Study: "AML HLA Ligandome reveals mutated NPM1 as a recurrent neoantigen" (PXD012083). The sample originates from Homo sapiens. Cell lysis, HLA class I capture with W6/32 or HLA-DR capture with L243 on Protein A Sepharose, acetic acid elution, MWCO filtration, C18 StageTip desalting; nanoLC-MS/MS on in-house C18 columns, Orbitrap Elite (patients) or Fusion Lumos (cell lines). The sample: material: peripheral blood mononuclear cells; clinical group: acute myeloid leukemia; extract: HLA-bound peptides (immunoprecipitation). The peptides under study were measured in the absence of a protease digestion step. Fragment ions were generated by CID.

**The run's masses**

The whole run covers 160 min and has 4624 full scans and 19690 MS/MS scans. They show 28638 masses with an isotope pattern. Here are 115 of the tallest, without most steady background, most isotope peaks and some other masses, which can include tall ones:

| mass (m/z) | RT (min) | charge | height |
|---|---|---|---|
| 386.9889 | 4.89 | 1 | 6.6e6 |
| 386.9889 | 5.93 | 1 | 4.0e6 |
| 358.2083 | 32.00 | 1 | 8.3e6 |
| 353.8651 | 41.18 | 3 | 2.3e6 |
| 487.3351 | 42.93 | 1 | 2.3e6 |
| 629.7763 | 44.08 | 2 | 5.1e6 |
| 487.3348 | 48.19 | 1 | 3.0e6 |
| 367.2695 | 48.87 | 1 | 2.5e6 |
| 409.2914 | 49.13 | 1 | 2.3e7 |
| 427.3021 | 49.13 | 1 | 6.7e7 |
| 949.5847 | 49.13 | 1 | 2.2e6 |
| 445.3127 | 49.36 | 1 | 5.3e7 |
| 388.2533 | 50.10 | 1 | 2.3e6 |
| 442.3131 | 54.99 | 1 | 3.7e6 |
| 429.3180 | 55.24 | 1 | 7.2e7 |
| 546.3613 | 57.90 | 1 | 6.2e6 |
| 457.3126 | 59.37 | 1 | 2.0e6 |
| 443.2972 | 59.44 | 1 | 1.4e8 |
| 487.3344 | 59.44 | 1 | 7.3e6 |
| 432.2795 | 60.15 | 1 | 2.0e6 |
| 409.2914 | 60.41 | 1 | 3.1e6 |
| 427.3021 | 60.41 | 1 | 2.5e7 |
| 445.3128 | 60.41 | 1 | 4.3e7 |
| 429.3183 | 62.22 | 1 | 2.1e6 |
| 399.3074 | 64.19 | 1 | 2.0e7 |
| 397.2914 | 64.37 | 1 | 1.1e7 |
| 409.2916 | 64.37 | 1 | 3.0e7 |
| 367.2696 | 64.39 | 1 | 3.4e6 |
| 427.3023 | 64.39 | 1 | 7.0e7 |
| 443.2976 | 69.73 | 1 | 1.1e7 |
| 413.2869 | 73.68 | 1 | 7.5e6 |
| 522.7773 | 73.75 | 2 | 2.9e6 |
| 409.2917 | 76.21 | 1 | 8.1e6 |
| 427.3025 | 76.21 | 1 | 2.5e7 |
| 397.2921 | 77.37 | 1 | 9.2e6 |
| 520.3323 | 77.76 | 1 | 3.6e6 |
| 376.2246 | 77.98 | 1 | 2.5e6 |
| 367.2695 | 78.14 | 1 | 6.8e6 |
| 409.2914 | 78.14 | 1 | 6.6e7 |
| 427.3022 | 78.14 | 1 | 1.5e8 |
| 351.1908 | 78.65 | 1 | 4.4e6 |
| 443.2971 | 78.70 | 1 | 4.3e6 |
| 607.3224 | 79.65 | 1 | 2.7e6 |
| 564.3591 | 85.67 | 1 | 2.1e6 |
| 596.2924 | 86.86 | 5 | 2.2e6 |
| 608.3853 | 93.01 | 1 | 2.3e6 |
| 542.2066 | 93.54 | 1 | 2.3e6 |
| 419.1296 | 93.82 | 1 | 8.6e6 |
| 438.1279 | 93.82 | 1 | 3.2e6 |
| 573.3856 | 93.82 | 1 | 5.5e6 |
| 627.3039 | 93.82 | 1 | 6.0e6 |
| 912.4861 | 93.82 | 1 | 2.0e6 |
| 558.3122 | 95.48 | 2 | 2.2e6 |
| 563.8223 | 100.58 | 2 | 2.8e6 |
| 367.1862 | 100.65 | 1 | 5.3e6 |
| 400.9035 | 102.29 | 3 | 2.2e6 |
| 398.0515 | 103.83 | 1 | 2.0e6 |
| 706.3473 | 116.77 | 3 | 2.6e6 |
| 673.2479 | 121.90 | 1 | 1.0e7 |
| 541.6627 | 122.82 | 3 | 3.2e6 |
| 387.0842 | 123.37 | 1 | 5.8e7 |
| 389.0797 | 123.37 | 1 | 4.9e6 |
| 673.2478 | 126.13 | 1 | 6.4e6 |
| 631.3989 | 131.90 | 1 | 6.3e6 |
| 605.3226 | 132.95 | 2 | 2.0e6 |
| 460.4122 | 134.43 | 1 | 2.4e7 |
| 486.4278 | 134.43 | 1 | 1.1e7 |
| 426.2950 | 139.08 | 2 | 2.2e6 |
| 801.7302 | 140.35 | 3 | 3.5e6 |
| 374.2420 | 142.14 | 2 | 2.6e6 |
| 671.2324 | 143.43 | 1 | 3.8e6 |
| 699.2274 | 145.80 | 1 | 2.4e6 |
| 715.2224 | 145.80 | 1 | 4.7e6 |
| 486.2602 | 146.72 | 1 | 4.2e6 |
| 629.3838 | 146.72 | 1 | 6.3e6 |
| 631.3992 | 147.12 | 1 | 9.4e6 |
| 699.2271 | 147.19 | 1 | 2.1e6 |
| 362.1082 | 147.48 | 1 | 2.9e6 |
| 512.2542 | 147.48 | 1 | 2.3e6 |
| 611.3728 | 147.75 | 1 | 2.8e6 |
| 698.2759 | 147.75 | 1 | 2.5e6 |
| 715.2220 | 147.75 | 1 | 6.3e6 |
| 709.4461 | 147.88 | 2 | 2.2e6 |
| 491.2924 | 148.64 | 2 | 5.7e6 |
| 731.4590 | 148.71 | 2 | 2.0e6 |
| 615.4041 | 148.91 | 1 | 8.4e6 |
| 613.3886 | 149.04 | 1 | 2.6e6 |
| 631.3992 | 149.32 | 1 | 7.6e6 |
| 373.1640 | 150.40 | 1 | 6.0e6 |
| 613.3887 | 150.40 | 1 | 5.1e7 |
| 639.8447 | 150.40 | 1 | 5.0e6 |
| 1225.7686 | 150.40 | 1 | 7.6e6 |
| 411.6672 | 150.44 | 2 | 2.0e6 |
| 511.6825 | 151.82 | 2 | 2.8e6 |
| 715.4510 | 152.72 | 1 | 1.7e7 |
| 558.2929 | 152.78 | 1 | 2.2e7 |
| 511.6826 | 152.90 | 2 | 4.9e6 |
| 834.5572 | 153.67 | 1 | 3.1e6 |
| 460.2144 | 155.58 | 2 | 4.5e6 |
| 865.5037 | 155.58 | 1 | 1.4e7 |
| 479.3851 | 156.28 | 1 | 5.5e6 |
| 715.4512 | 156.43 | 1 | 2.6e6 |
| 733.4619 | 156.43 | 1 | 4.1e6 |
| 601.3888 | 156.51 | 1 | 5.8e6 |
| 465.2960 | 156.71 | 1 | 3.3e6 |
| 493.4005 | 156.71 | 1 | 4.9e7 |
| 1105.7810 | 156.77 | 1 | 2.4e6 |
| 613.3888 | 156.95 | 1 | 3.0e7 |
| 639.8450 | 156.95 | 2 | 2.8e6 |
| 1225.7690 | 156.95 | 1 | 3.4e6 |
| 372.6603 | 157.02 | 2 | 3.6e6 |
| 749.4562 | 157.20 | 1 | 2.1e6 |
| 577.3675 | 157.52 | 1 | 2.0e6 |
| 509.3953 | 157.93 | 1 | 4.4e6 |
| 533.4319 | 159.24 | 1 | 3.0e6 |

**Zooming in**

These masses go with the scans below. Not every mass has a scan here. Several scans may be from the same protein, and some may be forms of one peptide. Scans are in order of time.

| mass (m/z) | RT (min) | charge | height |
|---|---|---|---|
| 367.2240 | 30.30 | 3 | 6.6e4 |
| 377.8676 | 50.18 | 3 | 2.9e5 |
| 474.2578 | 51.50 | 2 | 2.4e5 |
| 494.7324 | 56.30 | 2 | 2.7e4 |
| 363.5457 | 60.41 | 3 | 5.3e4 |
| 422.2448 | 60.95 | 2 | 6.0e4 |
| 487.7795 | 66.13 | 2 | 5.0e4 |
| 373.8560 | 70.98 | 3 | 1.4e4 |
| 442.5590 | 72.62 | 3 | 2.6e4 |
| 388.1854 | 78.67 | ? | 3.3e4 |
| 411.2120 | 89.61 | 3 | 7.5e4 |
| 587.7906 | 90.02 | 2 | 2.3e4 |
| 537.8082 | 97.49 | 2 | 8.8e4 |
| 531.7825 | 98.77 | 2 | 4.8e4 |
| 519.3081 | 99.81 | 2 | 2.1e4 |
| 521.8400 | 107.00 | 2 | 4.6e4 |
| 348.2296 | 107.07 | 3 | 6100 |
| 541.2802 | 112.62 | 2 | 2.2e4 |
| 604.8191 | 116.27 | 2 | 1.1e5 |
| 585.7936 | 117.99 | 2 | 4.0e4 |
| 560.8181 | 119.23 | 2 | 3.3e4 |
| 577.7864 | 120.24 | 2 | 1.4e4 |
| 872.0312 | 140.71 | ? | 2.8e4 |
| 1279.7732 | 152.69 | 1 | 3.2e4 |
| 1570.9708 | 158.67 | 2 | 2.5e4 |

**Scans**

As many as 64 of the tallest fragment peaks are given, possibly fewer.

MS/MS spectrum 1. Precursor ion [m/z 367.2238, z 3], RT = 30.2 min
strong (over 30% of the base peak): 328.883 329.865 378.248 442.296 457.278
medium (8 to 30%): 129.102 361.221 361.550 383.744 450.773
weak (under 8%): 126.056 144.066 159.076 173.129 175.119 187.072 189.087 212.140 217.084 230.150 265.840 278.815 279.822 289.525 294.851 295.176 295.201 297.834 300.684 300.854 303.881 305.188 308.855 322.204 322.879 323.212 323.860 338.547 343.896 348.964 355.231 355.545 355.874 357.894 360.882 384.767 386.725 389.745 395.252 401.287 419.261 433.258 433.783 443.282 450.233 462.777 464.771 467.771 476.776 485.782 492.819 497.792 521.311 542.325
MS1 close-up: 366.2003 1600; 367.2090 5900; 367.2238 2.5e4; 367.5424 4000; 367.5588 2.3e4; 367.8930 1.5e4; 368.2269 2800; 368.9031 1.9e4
Interpretation: DTKPTRIIR, probability 98%
Protein: THO complex subunit 1 (THOC1, Q96FV9)
Interpreted peaks: 328.883 [y8+++], 378.248 [y6++], 442.296 [y7++], 361.550 [parent-NH3+++], 361.221 [parent-H2O+++], 492.819 [y8++], 189.087 [a2], 175.119 [y1], 295.201 [y7+++], 217.084 [b2], 401.287 [y3], 433.783 [y7-NH3++]

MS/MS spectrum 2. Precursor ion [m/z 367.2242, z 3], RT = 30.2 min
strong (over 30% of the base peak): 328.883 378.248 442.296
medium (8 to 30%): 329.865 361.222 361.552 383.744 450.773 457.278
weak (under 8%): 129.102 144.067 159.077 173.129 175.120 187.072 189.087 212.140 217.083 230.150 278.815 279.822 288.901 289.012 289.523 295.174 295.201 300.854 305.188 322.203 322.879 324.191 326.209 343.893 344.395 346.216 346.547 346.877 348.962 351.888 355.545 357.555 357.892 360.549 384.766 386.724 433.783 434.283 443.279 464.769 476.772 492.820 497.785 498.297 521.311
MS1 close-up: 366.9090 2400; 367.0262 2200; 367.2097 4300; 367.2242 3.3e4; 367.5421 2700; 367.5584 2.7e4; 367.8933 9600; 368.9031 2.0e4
The same precursor as scan 1 and at about the same time. Shared peaks include scan 1's b2, y1, y6++, y7++, y7+++, y8++ and y8+++.
Interpretation: DTKPTRIIR, probability 98%
Protein: THO complex subunit 1 (THOC1, Q96FV9)
Interpreted peaks: 328.883 [y8+++], 378.248 [y6++], 442.296 [y7++], 361.552 [parent-NH3+++], 361.222 [parent-H2O+++], 492.820 [y8++], 230.150 [TK internal], 189.087 [a2], 295.201 [y7+++], 212.140 [TK-H2O internal], 217.083 [b2], 175.120 [y1], 433.783 [y7-NH3++]

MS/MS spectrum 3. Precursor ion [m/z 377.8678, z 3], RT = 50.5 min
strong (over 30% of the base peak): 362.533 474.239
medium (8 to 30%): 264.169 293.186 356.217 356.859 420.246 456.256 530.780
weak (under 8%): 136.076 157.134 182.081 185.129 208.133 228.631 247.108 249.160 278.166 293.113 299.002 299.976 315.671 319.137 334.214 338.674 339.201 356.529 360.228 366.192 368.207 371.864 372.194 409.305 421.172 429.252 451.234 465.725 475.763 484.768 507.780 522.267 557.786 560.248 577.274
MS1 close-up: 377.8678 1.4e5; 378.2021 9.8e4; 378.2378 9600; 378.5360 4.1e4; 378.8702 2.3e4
Interpretation: no reliable match

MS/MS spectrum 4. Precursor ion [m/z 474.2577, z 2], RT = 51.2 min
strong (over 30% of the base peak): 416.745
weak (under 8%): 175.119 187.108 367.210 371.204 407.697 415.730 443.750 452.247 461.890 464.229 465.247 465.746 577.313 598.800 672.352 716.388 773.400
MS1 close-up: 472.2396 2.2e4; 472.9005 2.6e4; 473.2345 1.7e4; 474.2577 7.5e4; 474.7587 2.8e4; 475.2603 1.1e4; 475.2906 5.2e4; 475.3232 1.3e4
Interpretation: DVRIGMTR, probability 99%
Protein: Nucleolin (NCL, P19338)
Interpreted peaks: 416.745 [y7++], 577.313 [y5], 465.746 [parent-NH3++], 367.210 [y6++], 464.229 [y4], 716.388 [y6-NH3], 773.400 [b7], 175.119 [y1], 187.108 [a2], 371.204 [b3], 672.352 [b6]

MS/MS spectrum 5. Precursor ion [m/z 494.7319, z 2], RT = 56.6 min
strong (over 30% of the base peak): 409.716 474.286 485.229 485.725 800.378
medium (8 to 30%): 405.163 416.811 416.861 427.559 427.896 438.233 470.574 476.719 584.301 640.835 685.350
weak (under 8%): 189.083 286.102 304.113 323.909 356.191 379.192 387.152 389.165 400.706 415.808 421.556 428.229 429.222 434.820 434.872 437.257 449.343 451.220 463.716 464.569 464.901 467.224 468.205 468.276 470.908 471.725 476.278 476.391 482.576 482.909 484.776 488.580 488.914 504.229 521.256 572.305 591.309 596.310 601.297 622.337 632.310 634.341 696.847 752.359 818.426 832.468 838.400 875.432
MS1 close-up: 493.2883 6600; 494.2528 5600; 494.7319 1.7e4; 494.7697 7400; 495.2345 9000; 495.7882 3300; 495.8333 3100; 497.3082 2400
Interpretation: STDTVEHSL, probability 99%
Protein: Caspase-2 (CASP2, P42575)
Interpreted peaks: 485.725 [parent-H2O++], 800.378 [y7], 485.229 [y4], 584.301 [y5], 685.350 [y6], 405.163 [b4], 304.113 [b3], 467.224 [y4-H2O], 356.191 [y3], 387.152 [b4-H2O], 286.102 [b3-H2O], 189.083 [b2], 504.229 [b5], 451.220 [y8++]

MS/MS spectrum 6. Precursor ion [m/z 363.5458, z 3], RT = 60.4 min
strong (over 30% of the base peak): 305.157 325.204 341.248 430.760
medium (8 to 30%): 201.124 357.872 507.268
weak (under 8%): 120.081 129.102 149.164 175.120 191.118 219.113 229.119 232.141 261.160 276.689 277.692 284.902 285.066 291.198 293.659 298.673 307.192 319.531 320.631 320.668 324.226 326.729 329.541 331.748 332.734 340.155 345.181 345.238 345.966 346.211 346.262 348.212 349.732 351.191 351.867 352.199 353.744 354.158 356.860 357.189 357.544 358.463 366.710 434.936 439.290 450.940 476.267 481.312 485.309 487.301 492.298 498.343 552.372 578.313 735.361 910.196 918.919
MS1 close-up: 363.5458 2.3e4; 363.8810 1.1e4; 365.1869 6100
Interpretation: DLKKQIMGR, probability 99%
Protein: E3 ubiquitin-protein ligase RBBP6 (RBBP6, Q7Z6E9)
Interpreted peaks: 325.204 [y8+++], 430.760 [y7++], 357.872 [parent-NH3+++], 201.124 [a2], 232.141 [y2], 357.544 [parent-H2O+++], 476.267 [y4], 175.120 [y1], 487.301 [y8++], 485.309 [b4], 366.710 [y6++], 229.119 [b2], 298.673 [b5-NH3++], 498.343 [LKKQ internal], 307.192 [b5++]

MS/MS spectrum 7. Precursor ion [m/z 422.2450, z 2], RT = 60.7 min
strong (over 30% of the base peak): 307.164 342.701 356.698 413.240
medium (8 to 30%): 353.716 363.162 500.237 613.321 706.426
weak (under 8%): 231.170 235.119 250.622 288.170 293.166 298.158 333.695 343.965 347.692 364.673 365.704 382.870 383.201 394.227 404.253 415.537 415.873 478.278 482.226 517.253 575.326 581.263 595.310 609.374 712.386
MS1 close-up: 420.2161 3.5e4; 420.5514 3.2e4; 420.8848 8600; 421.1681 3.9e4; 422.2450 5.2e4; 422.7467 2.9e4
Interpretation: HPAGHLVL, probability 99%
Protein: Pumilio homolog 3 (PUM3, Q15397)
Interpreted peaks: 356.698 [b7++], 307.164 [b6++], 413.240 [parent-H2O++], 613.321 [b6], 500.237 [b5], 353.716 [y7++], 706.426 [y7], 347.692 [b7-H2O++], 231.170 [y2], 235.119 [b2], 298.158 [b6-H2O++], 250.622 [b5++], 609.374 [y6], 595.310 [b6-H2O], 575.326 [PAGHLV internal], 482.226 [b5-H2O], 712.386 [b7]

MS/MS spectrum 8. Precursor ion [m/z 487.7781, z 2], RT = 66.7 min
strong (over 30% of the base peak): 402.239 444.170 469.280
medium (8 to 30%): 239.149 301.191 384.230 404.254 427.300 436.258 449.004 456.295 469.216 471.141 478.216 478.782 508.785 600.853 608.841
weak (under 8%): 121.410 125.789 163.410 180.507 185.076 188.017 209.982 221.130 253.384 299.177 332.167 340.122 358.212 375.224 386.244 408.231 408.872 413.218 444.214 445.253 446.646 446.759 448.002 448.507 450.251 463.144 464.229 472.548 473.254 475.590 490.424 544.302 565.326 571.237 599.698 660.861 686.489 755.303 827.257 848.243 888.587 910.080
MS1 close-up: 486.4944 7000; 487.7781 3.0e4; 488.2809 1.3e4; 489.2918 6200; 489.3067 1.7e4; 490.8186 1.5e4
Interpretation: unknown

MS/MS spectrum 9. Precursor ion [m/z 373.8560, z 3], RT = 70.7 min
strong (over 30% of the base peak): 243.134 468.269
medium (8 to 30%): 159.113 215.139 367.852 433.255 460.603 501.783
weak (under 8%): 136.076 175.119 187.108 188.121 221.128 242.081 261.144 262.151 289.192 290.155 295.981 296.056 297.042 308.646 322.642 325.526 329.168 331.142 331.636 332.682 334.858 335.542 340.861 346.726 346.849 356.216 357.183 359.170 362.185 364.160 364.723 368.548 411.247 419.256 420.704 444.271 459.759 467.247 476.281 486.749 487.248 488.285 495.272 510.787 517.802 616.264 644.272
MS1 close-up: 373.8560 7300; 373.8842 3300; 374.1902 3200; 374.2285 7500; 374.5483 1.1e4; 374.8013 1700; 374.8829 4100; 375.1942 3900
Interpretation: DARDWTISR, probability 90%
Protein: Isoleucine--tRNA ligase, cytoplasmic (IARS1, P41252)
Interpreted peaks: 367.852 [parent-H2O+++], 262.151 [y2], 364.160 [b6-H2O++], 322.642 [b5++], 175.119 [y1], 476.281 [y4], 420.704 [b7-H2O++], 188.121 [y3++], 467.247 [y7++], 644.272 [b5]

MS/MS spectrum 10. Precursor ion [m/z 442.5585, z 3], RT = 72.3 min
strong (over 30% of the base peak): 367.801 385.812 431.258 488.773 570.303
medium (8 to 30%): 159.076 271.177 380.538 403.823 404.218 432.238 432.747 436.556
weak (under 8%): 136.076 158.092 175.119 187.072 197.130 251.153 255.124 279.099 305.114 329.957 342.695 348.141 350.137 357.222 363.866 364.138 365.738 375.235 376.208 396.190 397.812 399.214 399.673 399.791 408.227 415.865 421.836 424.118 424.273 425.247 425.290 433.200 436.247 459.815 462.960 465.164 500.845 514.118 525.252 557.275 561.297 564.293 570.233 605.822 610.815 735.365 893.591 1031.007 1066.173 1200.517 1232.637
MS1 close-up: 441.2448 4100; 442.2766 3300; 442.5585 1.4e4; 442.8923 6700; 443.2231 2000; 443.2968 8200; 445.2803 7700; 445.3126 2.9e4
Interpretation: DAYDMRKALSR, probability 99%
Protein: N-alpha-acetyltransferase 20 (NAA20, P61599)
Interpreted peaks: 570.303 [y9++], 488.773 [y8++], 431.258 [y7++], 404.218 [y10+++], 380.538 [y9+++], 436.556 [parent-H2O+++], 159.076 [a2], 175.119 [y1], 187.072 [b2], 605.822 [y10++], 375.235 [y3], 561.297 [y9-H2O++], 136.076 [immonium Y], 465.164 [b4], 357.222 [y3-H2O], 158.092 [y1-NH3], 350.137 [b3], 279.099 [YD internal], 365.738 [y6++]

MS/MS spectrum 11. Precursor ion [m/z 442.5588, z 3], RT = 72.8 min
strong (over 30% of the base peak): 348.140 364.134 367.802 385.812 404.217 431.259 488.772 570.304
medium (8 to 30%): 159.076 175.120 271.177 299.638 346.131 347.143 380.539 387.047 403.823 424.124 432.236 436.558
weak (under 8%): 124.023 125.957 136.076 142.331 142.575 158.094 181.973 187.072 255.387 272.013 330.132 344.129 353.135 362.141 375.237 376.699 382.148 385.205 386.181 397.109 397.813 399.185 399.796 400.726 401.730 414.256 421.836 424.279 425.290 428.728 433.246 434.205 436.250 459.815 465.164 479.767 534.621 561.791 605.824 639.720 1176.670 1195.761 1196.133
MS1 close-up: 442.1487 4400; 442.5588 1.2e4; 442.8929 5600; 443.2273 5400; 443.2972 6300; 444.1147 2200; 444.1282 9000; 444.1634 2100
The same precursor as scan 10. The peaks in common include scan 10's y1, y3, y7++, y8++, y9++, y9+++, y10++ and y10+++.
Interpretation: DAYDMRKALSR, probability 99%
Protein: N-alpha-acetyltransferase 20 (NAA20, P61599)
Interpreted peaks: 570.304 [y9++], 488.772 [y8++], 404.217 [y10+++], 431.259 [y7++], 380.539 [y9+++], 159.076 [a2], 436.558 [parent-H2O+++], 175.120 [y1], 187.072 [b2], 561.791 [y9-NH3++], 605.824 [y10++], 479.767 [y8-H2O++], 158.094 [y1-NH3], 375.237 [y3], 465.164 [b4], 136.076 [immonium Y]

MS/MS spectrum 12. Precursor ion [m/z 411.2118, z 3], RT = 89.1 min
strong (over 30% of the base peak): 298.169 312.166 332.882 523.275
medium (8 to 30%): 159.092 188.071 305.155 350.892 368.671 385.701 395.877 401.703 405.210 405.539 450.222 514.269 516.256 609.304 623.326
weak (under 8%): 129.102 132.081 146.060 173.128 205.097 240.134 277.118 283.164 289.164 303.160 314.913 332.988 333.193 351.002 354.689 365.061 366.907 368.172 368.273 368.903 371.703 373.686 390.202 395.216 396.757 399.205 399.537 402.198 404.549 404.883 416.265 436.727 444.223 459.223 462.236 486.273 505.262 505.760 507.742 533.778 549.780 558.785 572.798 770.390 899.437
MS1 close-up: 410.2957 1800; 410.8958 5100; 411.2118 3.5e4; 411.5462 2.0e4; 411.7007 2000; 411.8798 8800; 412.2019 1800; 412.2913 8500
Interpretation: SLREHFEKW, probability 99%
Protein: Heterogeneous nuclear ribonucleoprotein A3 (HNRNPA3, P51991)
Interpreted peaks: 312.166 [b5++], 514.269 [b8++], 159.092 [immonium W], 405.210 [parent-H2O+++], 450.222 [b7++], 405.539 [parent-NH3+++], 609.304 [y4], 623.326 [b5], 516.256 [y7++], 385.701 [b6++], 305.155 [y4++], 462.236 [y3], 899.437 [b7], 173.128 [a2], 333.193 [y2], 505.760 [b8-NH3++], 507.742 [y7-NH3++], 205.097 [y1], 505.262 [b8-H2O++], 373.686 [y5++], 444.223 [y3-H2O], 303.160 [b5-H2O++], 770.390 [b6], 572.798 [y8++], 277.118 [FE internal]

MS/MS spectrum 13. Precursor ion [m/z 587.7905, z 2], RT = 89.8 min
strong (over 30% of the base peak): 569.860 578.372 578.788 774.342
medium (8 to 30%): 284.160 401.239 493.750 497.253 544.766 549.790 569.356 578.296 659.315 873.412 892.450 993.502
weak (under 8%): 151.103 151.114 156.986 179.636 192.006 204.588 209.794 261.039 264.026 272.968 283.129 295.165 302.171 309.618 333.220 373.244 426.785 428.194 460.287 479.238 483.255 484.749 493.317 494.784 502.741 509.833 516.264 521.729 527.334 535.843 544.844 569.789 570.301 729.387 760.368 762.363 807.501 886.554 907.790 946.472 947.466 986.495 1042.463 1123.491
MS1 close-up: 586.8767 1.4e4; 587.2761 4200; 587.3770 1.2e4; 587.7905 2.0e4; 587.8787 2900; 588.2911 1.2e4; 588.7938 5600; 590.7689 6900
Interpretation: STLVDGRYTY, probability 99%
Protein: Ubiquitin carboxyl-terminal hydrolase 24 (USP24, Q9UPU5)
Interpreted peaks: 578.788 [parent-H2O++], 774.342 [y6], 873.412 [y7], 993.502 [b9], 493.750 [y8++], 284.160 [b3-H2O], 659.315 [y5], 401.239 [b4], 497.253 [b9++], 892.450 [b8], 516.264 [b5], 986.495 [y8], 302.171 [b3], 729.387 [b7], 283.129 [y2], 373.244 [a4], 484.749 [y8-H2O++]

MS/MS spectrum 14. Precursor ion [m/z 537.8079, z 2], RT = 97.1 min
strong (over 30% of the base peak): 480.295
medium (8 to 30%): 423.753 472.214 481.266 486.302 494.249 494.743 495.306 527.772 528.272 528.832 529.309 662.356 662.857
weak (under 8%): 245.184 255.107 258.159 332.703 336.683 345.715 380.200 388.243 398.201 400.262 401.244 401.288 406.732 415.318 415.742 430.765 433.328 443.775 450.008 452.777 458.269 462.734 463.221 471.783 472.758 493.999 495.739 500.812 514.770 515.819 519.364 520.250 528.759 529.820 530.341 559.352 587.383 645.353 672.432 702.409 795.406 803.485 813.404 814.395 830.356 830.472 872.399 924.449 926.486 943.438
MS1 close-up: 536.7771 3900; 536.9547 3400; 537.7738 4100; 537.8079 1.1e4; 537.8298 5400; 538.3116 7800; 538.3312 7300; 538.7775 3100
Interpretation: DRMLRSALL, probability 99%
Protein: Endoplasmic reticulum aminopeptidase 2 (ERAP2, Q6P179)
Interpreted peaks: 480.295 [y8++], 813.404 [b7-NH3], 803.485 [y7], 471.783 [y8-NH3++], 926.486 [b8-NH3], 336.683 [b5++], 672.432 [y6], 380.200 [b6++], 245.184 [y2], 255.107 [b2-NH3], 559.352 [y5]

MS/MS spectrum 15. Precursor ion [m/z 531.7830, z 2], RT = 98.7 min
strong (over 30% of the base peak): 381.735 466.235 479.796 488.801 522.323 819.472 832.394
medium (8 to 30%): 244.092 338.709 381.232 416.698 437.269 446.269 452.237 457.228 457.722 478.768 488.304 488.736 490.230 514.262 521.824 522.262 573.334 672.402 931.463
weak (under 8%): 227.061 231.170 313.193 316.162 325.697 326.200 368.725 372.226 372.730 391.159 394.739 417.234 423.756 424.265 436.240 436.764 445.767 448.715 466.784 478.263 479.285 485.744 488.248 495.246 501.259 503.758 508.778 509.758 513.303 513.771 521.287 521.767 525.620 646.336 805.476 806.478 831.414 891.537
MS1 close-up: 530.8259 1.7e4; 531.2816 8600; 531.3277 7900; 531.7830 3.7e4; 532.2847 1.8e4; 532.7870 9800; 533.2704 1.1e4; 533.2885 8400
Interpretation: DQFVRGEVL, probability 99%
Protein: Ubiquitin carboxyl-terminal hydrolase 24 (USP24, Q9UPU5)
Interpreted peaks: 466.235 [b8++], 832.394 [b7], 819.472 [y7], 931.463 [b8], 244.092 [b2], 672.402 [y6], 457.722 [b8-NH3++], 416.698 [b7++], 573.334 [y5], 457.228 [b8-H2O++], 490.230 [b4], 231.170 [y2], 646.336 [b5], 391.159 [b3], 417.234 [y4]

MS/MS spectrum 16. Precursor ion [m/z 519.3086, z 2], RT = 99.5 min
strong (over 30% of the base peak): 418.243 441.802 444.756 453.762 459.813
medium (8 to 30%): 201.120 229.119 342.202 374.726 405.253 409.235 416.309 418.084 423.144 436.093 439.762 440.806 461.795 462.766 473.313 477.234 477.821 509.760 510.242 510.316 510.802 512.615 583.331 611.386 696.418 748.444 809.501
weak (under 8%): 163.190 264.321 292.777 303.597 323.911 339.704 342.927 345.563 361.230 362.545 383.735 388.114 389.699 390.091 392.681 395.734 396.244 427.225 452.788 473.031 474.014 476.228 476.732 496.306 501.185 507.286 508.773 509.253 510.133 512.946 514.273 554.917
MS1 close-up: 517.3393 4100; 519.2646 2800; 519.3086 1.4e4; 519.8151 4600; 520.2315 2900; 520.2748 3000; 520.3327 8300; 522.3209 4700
Interpretation: DLLLRHSAL, probability 99%
Protein: Ubiquitin carboxyl-terminal hydrolase 24 (USP24, Q9UPU5)
Interpreted peaks: 453.762 [b8++], 444.756 [b8-H2O++], 418.243 [b7++], 696.418 [y6], 510.802 [parent-NH3++], 405.253 [y7++], 461.795 [y8++], 583.331 [y5], 809.501 [y7], 229.119 [b2], 201.120 [a2], 748.444 [b6], 342.202 [b3], 409.235 [b7-H2O++], 374.726 [b6++], 611.386 [b5], 339.704 [y6-H2O++], 396.244 [y7-H2O++], 452.788 [y8-H2O++], 427.225 [y4]

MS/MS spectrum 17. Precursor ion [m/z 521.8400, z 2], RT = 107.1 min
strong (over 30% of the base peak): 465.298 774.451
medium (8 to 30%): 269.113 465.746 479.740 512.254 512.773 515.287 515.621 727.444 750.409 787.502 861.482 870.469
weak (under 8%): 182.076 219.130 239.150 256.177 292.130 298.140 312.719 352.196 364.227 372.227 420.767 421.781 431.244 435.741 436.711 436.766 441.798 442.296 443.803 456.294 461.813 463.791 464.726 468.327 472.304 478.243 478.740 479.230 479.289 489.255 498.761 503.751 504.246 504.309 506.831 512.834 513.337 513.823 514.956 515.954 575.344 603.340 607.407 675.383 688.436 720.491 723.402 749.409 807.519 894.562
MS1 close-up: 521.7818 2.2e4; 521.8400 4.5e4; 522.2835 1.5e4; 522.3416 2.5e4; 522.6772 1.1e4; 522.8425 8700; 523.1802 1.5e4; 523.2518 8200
Interpretation: VRVIRLSSL, probability 90%
Interpreted peaks: 787.502 [y7], 807.519 [b7-NH3], 239.150 [b2-NH3], 312.719 [b5++], 688.436 [y6], 456.294 [b8++], 720.491 [b6-NH3], 513.337 [parent-H2O++ 13C], 512.834 [parent-H2O++], 607.407 [b5-NH3], 256.177 [b2], 894.562 [b8-NH3], 575.344 [y5], 219.130 [y2], 463.791 [y8-NH3++], 468.327 [b4], 472.304 [y8++]
Further peaks fit a co-eluting peptide: ATFNKLVSY [z=2] - 269.113 [y2], 675.383 [b6], 723.402 [y6], 774.451 [b7], 861.482 [b8], 870.469 [y7]

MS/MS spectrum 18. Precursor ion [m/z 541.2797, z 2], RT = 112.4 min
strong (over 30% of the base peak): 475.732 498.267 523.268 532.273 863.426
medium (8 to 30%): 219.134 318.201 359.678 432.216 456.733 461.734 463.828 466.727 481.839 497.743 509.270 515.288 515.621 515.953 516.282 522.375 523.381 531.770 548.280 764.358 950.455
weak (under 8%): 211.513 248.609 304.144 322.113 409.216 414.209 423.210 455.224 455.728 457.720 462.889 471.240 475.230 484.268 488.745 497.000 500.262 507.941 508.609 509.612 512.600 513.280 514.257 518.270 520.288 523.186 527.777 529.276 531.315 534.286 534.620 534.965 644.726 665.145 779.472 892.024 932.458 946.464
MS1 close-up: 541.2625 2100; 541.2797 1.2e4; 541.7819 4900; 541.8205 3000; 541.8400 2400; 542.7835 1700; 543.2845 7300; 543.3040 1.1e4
Interpretation: DRLYSEVSL, probability 98%
Protein: Cyclin-L1 (CCNL1, Q9UK58)
Interpreted peaks: 863.426 [b7], 475.732 [b8++], 532.273 [parent-H2O++], 219.134 [y2], 764.358 [b6], 950.455 [b8], 466.727 [b8-H2O++], 432.216 [b7++], 548.280 [b4], 318.201 [y3], 520.288 [a4], 423.210 [b7-H2O++]

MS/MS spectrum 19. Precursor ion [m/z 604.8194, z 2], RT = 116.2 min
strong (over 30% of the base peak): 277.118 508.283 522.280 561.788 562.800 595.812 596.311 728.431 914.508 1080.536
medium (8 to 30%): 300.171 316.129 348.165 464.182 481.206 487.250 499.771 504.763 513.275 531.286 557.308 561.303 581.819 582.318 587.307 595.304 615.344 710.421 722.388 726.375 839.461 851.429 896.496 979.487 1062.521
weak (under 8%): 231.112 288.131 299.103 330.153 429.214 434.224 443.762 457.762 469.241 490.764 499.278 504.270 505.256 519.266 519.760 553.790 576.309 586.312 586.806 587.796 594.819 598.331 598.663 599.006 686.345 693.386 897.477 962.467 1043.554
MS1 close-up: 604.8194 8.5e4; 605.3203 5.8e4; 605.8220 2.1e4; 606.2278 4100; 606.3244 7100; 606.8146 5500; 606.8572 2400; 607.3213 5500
Interpretation: KTQEKIWEF, probability 99%
Protein: Elongation factor-like GTPase 1 (EFL1, Q7Z2Z2)
Interpreted peaks: 596.311 [parent-NH3++], 595.812 [parent-H2O++], 522.280 [b8++], 728.431 [b6], 1080.536 [y8], 914.508 [b7], 277.118 [y2-H2O], 710.421 [b6-H2O], 316.129 [WE internal], 513.275 [b8-H2O++], 979.487 [y7], 487.250 [b4], 481.206 [y3], 615.344 [b5], 722.388 [y5], 851.429 [y6], 300.171 [IW internal], 896.496 [b7-H2O], 557.308 [EKIW internal], 1062.521 [y8-H2O], 897.477 [b7-NH3], 962.467 [y7-NH3], 469.241 [b4-H2O], 457.762 [b7++], 1043.554 [b8], 429.214 [IWE internal]

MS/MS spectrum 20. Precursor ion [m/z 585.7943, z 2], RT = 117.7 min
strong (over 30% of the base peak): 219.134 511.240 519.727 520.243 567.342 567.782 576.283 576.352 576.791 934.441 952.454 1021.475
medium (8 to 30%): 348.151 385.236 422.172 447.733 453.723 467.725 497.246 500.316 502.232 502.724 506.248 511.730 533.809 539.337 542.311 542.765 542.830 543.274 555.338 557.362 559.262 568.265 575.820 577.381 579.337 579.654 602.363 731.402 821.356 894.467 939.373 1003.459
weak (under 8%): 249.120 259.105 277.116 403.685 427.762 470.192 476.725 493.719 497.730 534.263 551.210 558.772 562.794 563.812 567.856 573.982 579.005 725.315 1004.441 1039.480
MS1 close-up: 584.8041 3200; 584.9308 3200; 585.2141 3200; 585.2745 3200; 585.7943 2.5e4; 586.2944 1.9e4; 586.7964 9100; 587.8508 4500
Interpretation: EFYERNLSL, probability 99%
Protein: G-protein-signaling modulator 1 (GPSM1, Q86YR5)
Interpreted peaks: 511.240 [b8-H2O++], 576.791 [parent-H2O++], 934.441 [b7-H2O], 520.243 [b8++], 952.454 [b7], 1021.475 [b8-H2O], 219.134 [y2], 467.725 [b7-H2O++], 894.467 [y7], 602.363 [y5], 731.402 [y6], 821.356 [b6-H2O], 511.730 [b8-NH3++], 422.172 [b3-H2O], 447.733 [y7++], 1039.480 [b8], 259.105 [b2-H2O], 476.725 [b7++], 249.120 [a2], 551.210 [b4-H2O], 277.116 [b2], 725.315 [b5]

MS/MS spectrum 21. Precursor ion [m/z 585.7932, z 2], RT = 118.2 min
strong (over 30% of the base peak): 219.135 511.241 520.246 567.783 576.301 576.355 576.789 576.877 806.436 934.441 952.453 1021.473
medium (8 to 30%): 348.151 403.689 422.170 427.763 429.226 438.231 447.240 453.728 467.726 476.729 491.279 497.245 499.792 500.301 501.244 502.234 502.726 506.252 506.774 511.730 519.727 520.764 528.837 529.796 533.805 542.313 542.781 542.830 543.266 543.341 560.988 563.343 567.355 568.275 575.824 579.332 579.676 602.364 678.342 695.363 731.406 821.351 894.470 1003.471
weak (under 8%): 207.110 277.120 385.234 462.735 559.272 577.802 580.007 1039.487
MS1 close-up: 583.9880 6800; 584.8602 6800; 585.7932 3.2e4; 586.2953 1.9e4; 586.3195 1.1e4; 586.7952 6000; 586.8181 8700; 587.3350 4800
Same precursor as scan 20. The peaks in common include scan 20's b7, b7++, b8, b8++, y2, y5, y6 and y7.
Interpretation: EFYERNLSL, probability 99%
Protein: G-protein-signaling modulator 1 (GPSM1, Q86YR5)
Interpreted peaks: 511.241 [b8-H2O++], 576.789 [parent-H2O++], 934.441 [b7-H2O], 520.246 [b8++], 1021.473 [b8-H2O], 952.453 [b7], 219.135 [y2], 467.726 [b7-H2O++], 894.470 [y7], 731.406 [y6], 602.364 [y5], 821.351 [b6-H2O], 511.730 [b8-NH3++], 476.729 [b7++], 422.170 [b3-H2O], 277.120 [b2], 1039.487 [b8]

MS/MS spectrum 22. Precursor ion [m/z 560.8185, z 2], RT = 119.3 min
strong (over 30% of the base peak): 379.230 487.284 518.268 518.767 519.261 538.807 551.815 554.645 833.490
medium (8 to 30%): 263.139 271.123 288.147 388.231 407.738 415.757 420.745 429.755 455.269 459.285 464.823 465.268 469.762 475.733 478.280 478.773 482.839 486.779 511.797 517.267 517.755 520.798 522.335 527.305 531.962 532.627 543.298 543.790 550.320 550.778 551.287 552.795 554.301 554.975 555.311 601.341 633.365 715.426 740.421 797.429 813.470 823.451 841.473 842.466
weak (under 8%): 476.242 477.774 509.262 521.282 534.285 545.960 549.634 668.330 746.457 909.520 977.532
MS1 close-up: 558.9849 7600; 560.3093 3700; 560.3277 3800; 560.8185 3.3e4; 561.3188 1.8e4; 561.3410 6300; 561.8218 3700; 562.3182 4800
Interpretation: MRSLLRTPF, probability 99%
Protein: Multiple coagulation factor deficiency protein 2 (MCFD2, Q8NI22)
Interpreted peaks: 551.815 [parent-H2O++], 833.490 [y7], 379.230 [b6++], 263.139 [y2], 841.473 [b7-NH3], 271.123 [b2-NH3], 429.755 [b7++], 478.280 [b8++], 740.421 [b6-NH3], 601.341 [b5], 288.147 [b2], 633.365 [y5], 469.762 [b8-NH3++], 420.745 [b7-H2O++], 486.779 [y8-NH3++], 746.457 [y6]

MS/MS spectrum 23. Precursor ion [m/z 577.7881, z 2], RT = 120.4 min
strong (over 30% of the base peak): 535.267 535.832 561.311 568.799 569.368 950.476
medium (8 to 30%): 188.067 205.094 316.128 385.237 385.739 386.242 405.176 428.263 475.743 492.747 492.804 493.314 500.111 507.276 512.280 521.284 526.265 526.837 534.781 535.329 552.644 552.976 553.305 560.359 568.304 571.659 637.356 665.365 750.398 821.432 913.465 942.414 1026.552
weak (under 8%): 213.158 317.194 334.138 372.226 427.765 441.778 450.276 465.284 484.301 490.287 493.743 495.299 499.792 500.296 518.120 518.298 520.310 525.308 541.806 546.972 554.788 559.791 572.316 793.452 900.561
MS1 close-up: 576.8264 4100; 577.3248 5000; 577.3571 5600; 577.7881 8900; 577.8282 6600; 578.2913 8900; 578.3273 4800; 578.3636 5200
Interpretation: IVMRYSAEW, probability 99%
Protein: Isoleucine--tRNA ligase, cytoplasmic (IARS1, P41252)
Interpreted peaks: 950.476 [b8], 942.414 [y7], 821.432 [b7], 205.094 [y1], 750.398 [b6], 316.128 [y2-H2O], 475.743 [b8++], 405.176 [y3], 334.138 [y2], 213.158 [b2], 500.296 [b4]
Further peaks fit a co-eluting peptide: KIFEFKETL [z=2] - 490.287 [y4], 518.298 [b4], 637.356 [y5], 665.365 [b5], 913.465 [y7], 1026.552 [y8]

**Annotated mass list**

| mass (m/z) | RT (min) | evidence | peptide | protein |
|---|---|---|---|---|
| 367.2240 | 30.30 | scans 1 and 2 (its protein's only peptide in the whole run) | DTKPTRIIR | THOC1 (rests on one peptide) |
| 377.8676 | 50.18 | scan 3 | unknown | - |
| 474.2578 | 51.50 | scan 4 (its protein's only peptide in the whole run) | DVRIGMTR | NCL (rests on one peptide) |
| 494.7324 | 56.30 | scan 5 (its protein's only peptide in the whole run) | STDTVEHSL | CASP2 (rests on one peptide) |
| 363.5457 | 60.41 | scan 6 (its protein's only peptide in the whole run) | DLKKQIMGR | RBBP6 (rests on one peptide) |
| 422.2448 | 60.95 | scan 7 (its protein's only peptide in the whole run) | HPAGHLVL | PUM3 (rests on one peptide) |
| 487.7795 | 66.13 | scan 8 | unknown | - |
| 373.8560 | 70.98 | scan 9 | DARDWTISR | IARS1 |
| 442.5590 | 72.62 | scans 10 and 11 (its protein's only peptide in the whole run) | DAYDMRKALSR | NAA20 (rests on one peptide) |
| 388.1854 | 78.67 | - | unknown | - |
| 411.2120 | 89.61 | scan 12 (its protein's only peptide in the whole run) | SLREHFEKW | HNRNPA3 (rests on one peptide) |
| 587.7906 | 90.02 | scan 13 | STLVDGRYTY | USP24 |
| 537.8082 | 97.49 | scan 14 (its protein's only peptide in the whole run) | DRMLRSALL | ERAP2 (rests on one peptide) |
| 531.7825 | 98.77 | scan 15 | DQFVRGEVL | USP24 |
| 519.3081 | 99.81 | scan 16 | DLLLRHSAL | USP24 |
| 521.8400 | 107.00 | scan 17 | VRVIRLSSL | - |
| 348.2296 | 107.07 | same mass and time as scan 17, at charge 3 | VRVIRLSSL | - |
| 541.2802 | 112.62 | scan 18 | DRLYSEVSL | CCNL1 |
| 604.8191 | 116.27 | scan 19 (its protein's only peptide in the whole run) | KTQEKIWEF | EFL1 (rests on one peptide) |
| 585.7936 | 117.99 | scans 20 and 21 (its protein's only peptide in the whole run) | EFYERNLSL | GPSM1 (rests on one peptide) |
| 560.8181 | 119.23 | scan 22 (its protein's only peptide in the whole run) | MRSLLRTPF | MCFD2 (rests on one peptide) |
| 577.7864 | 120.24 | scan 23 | IVMRYSAEW | IARS1 |
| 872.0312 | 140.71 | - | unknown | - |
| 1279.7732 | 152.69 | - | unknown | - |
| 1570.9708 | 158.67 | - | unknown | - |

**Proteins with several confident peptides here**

- Scans 9 and 23: 2 peptides of Isoleucine--tRNA ligase, cytoplasmic (IARS1, P41252). These scans cover residues 123-131 and 451-459 of its 1262 residues.
- Scans 13, 15 and 16: 3 peptides of Ubiquitin carboxyl-terminal hydrolase 24 (USP24, Q9UPU5). These scans cover residues 695-704, 1843-1851 and 2301-2309 of its 2620 residues.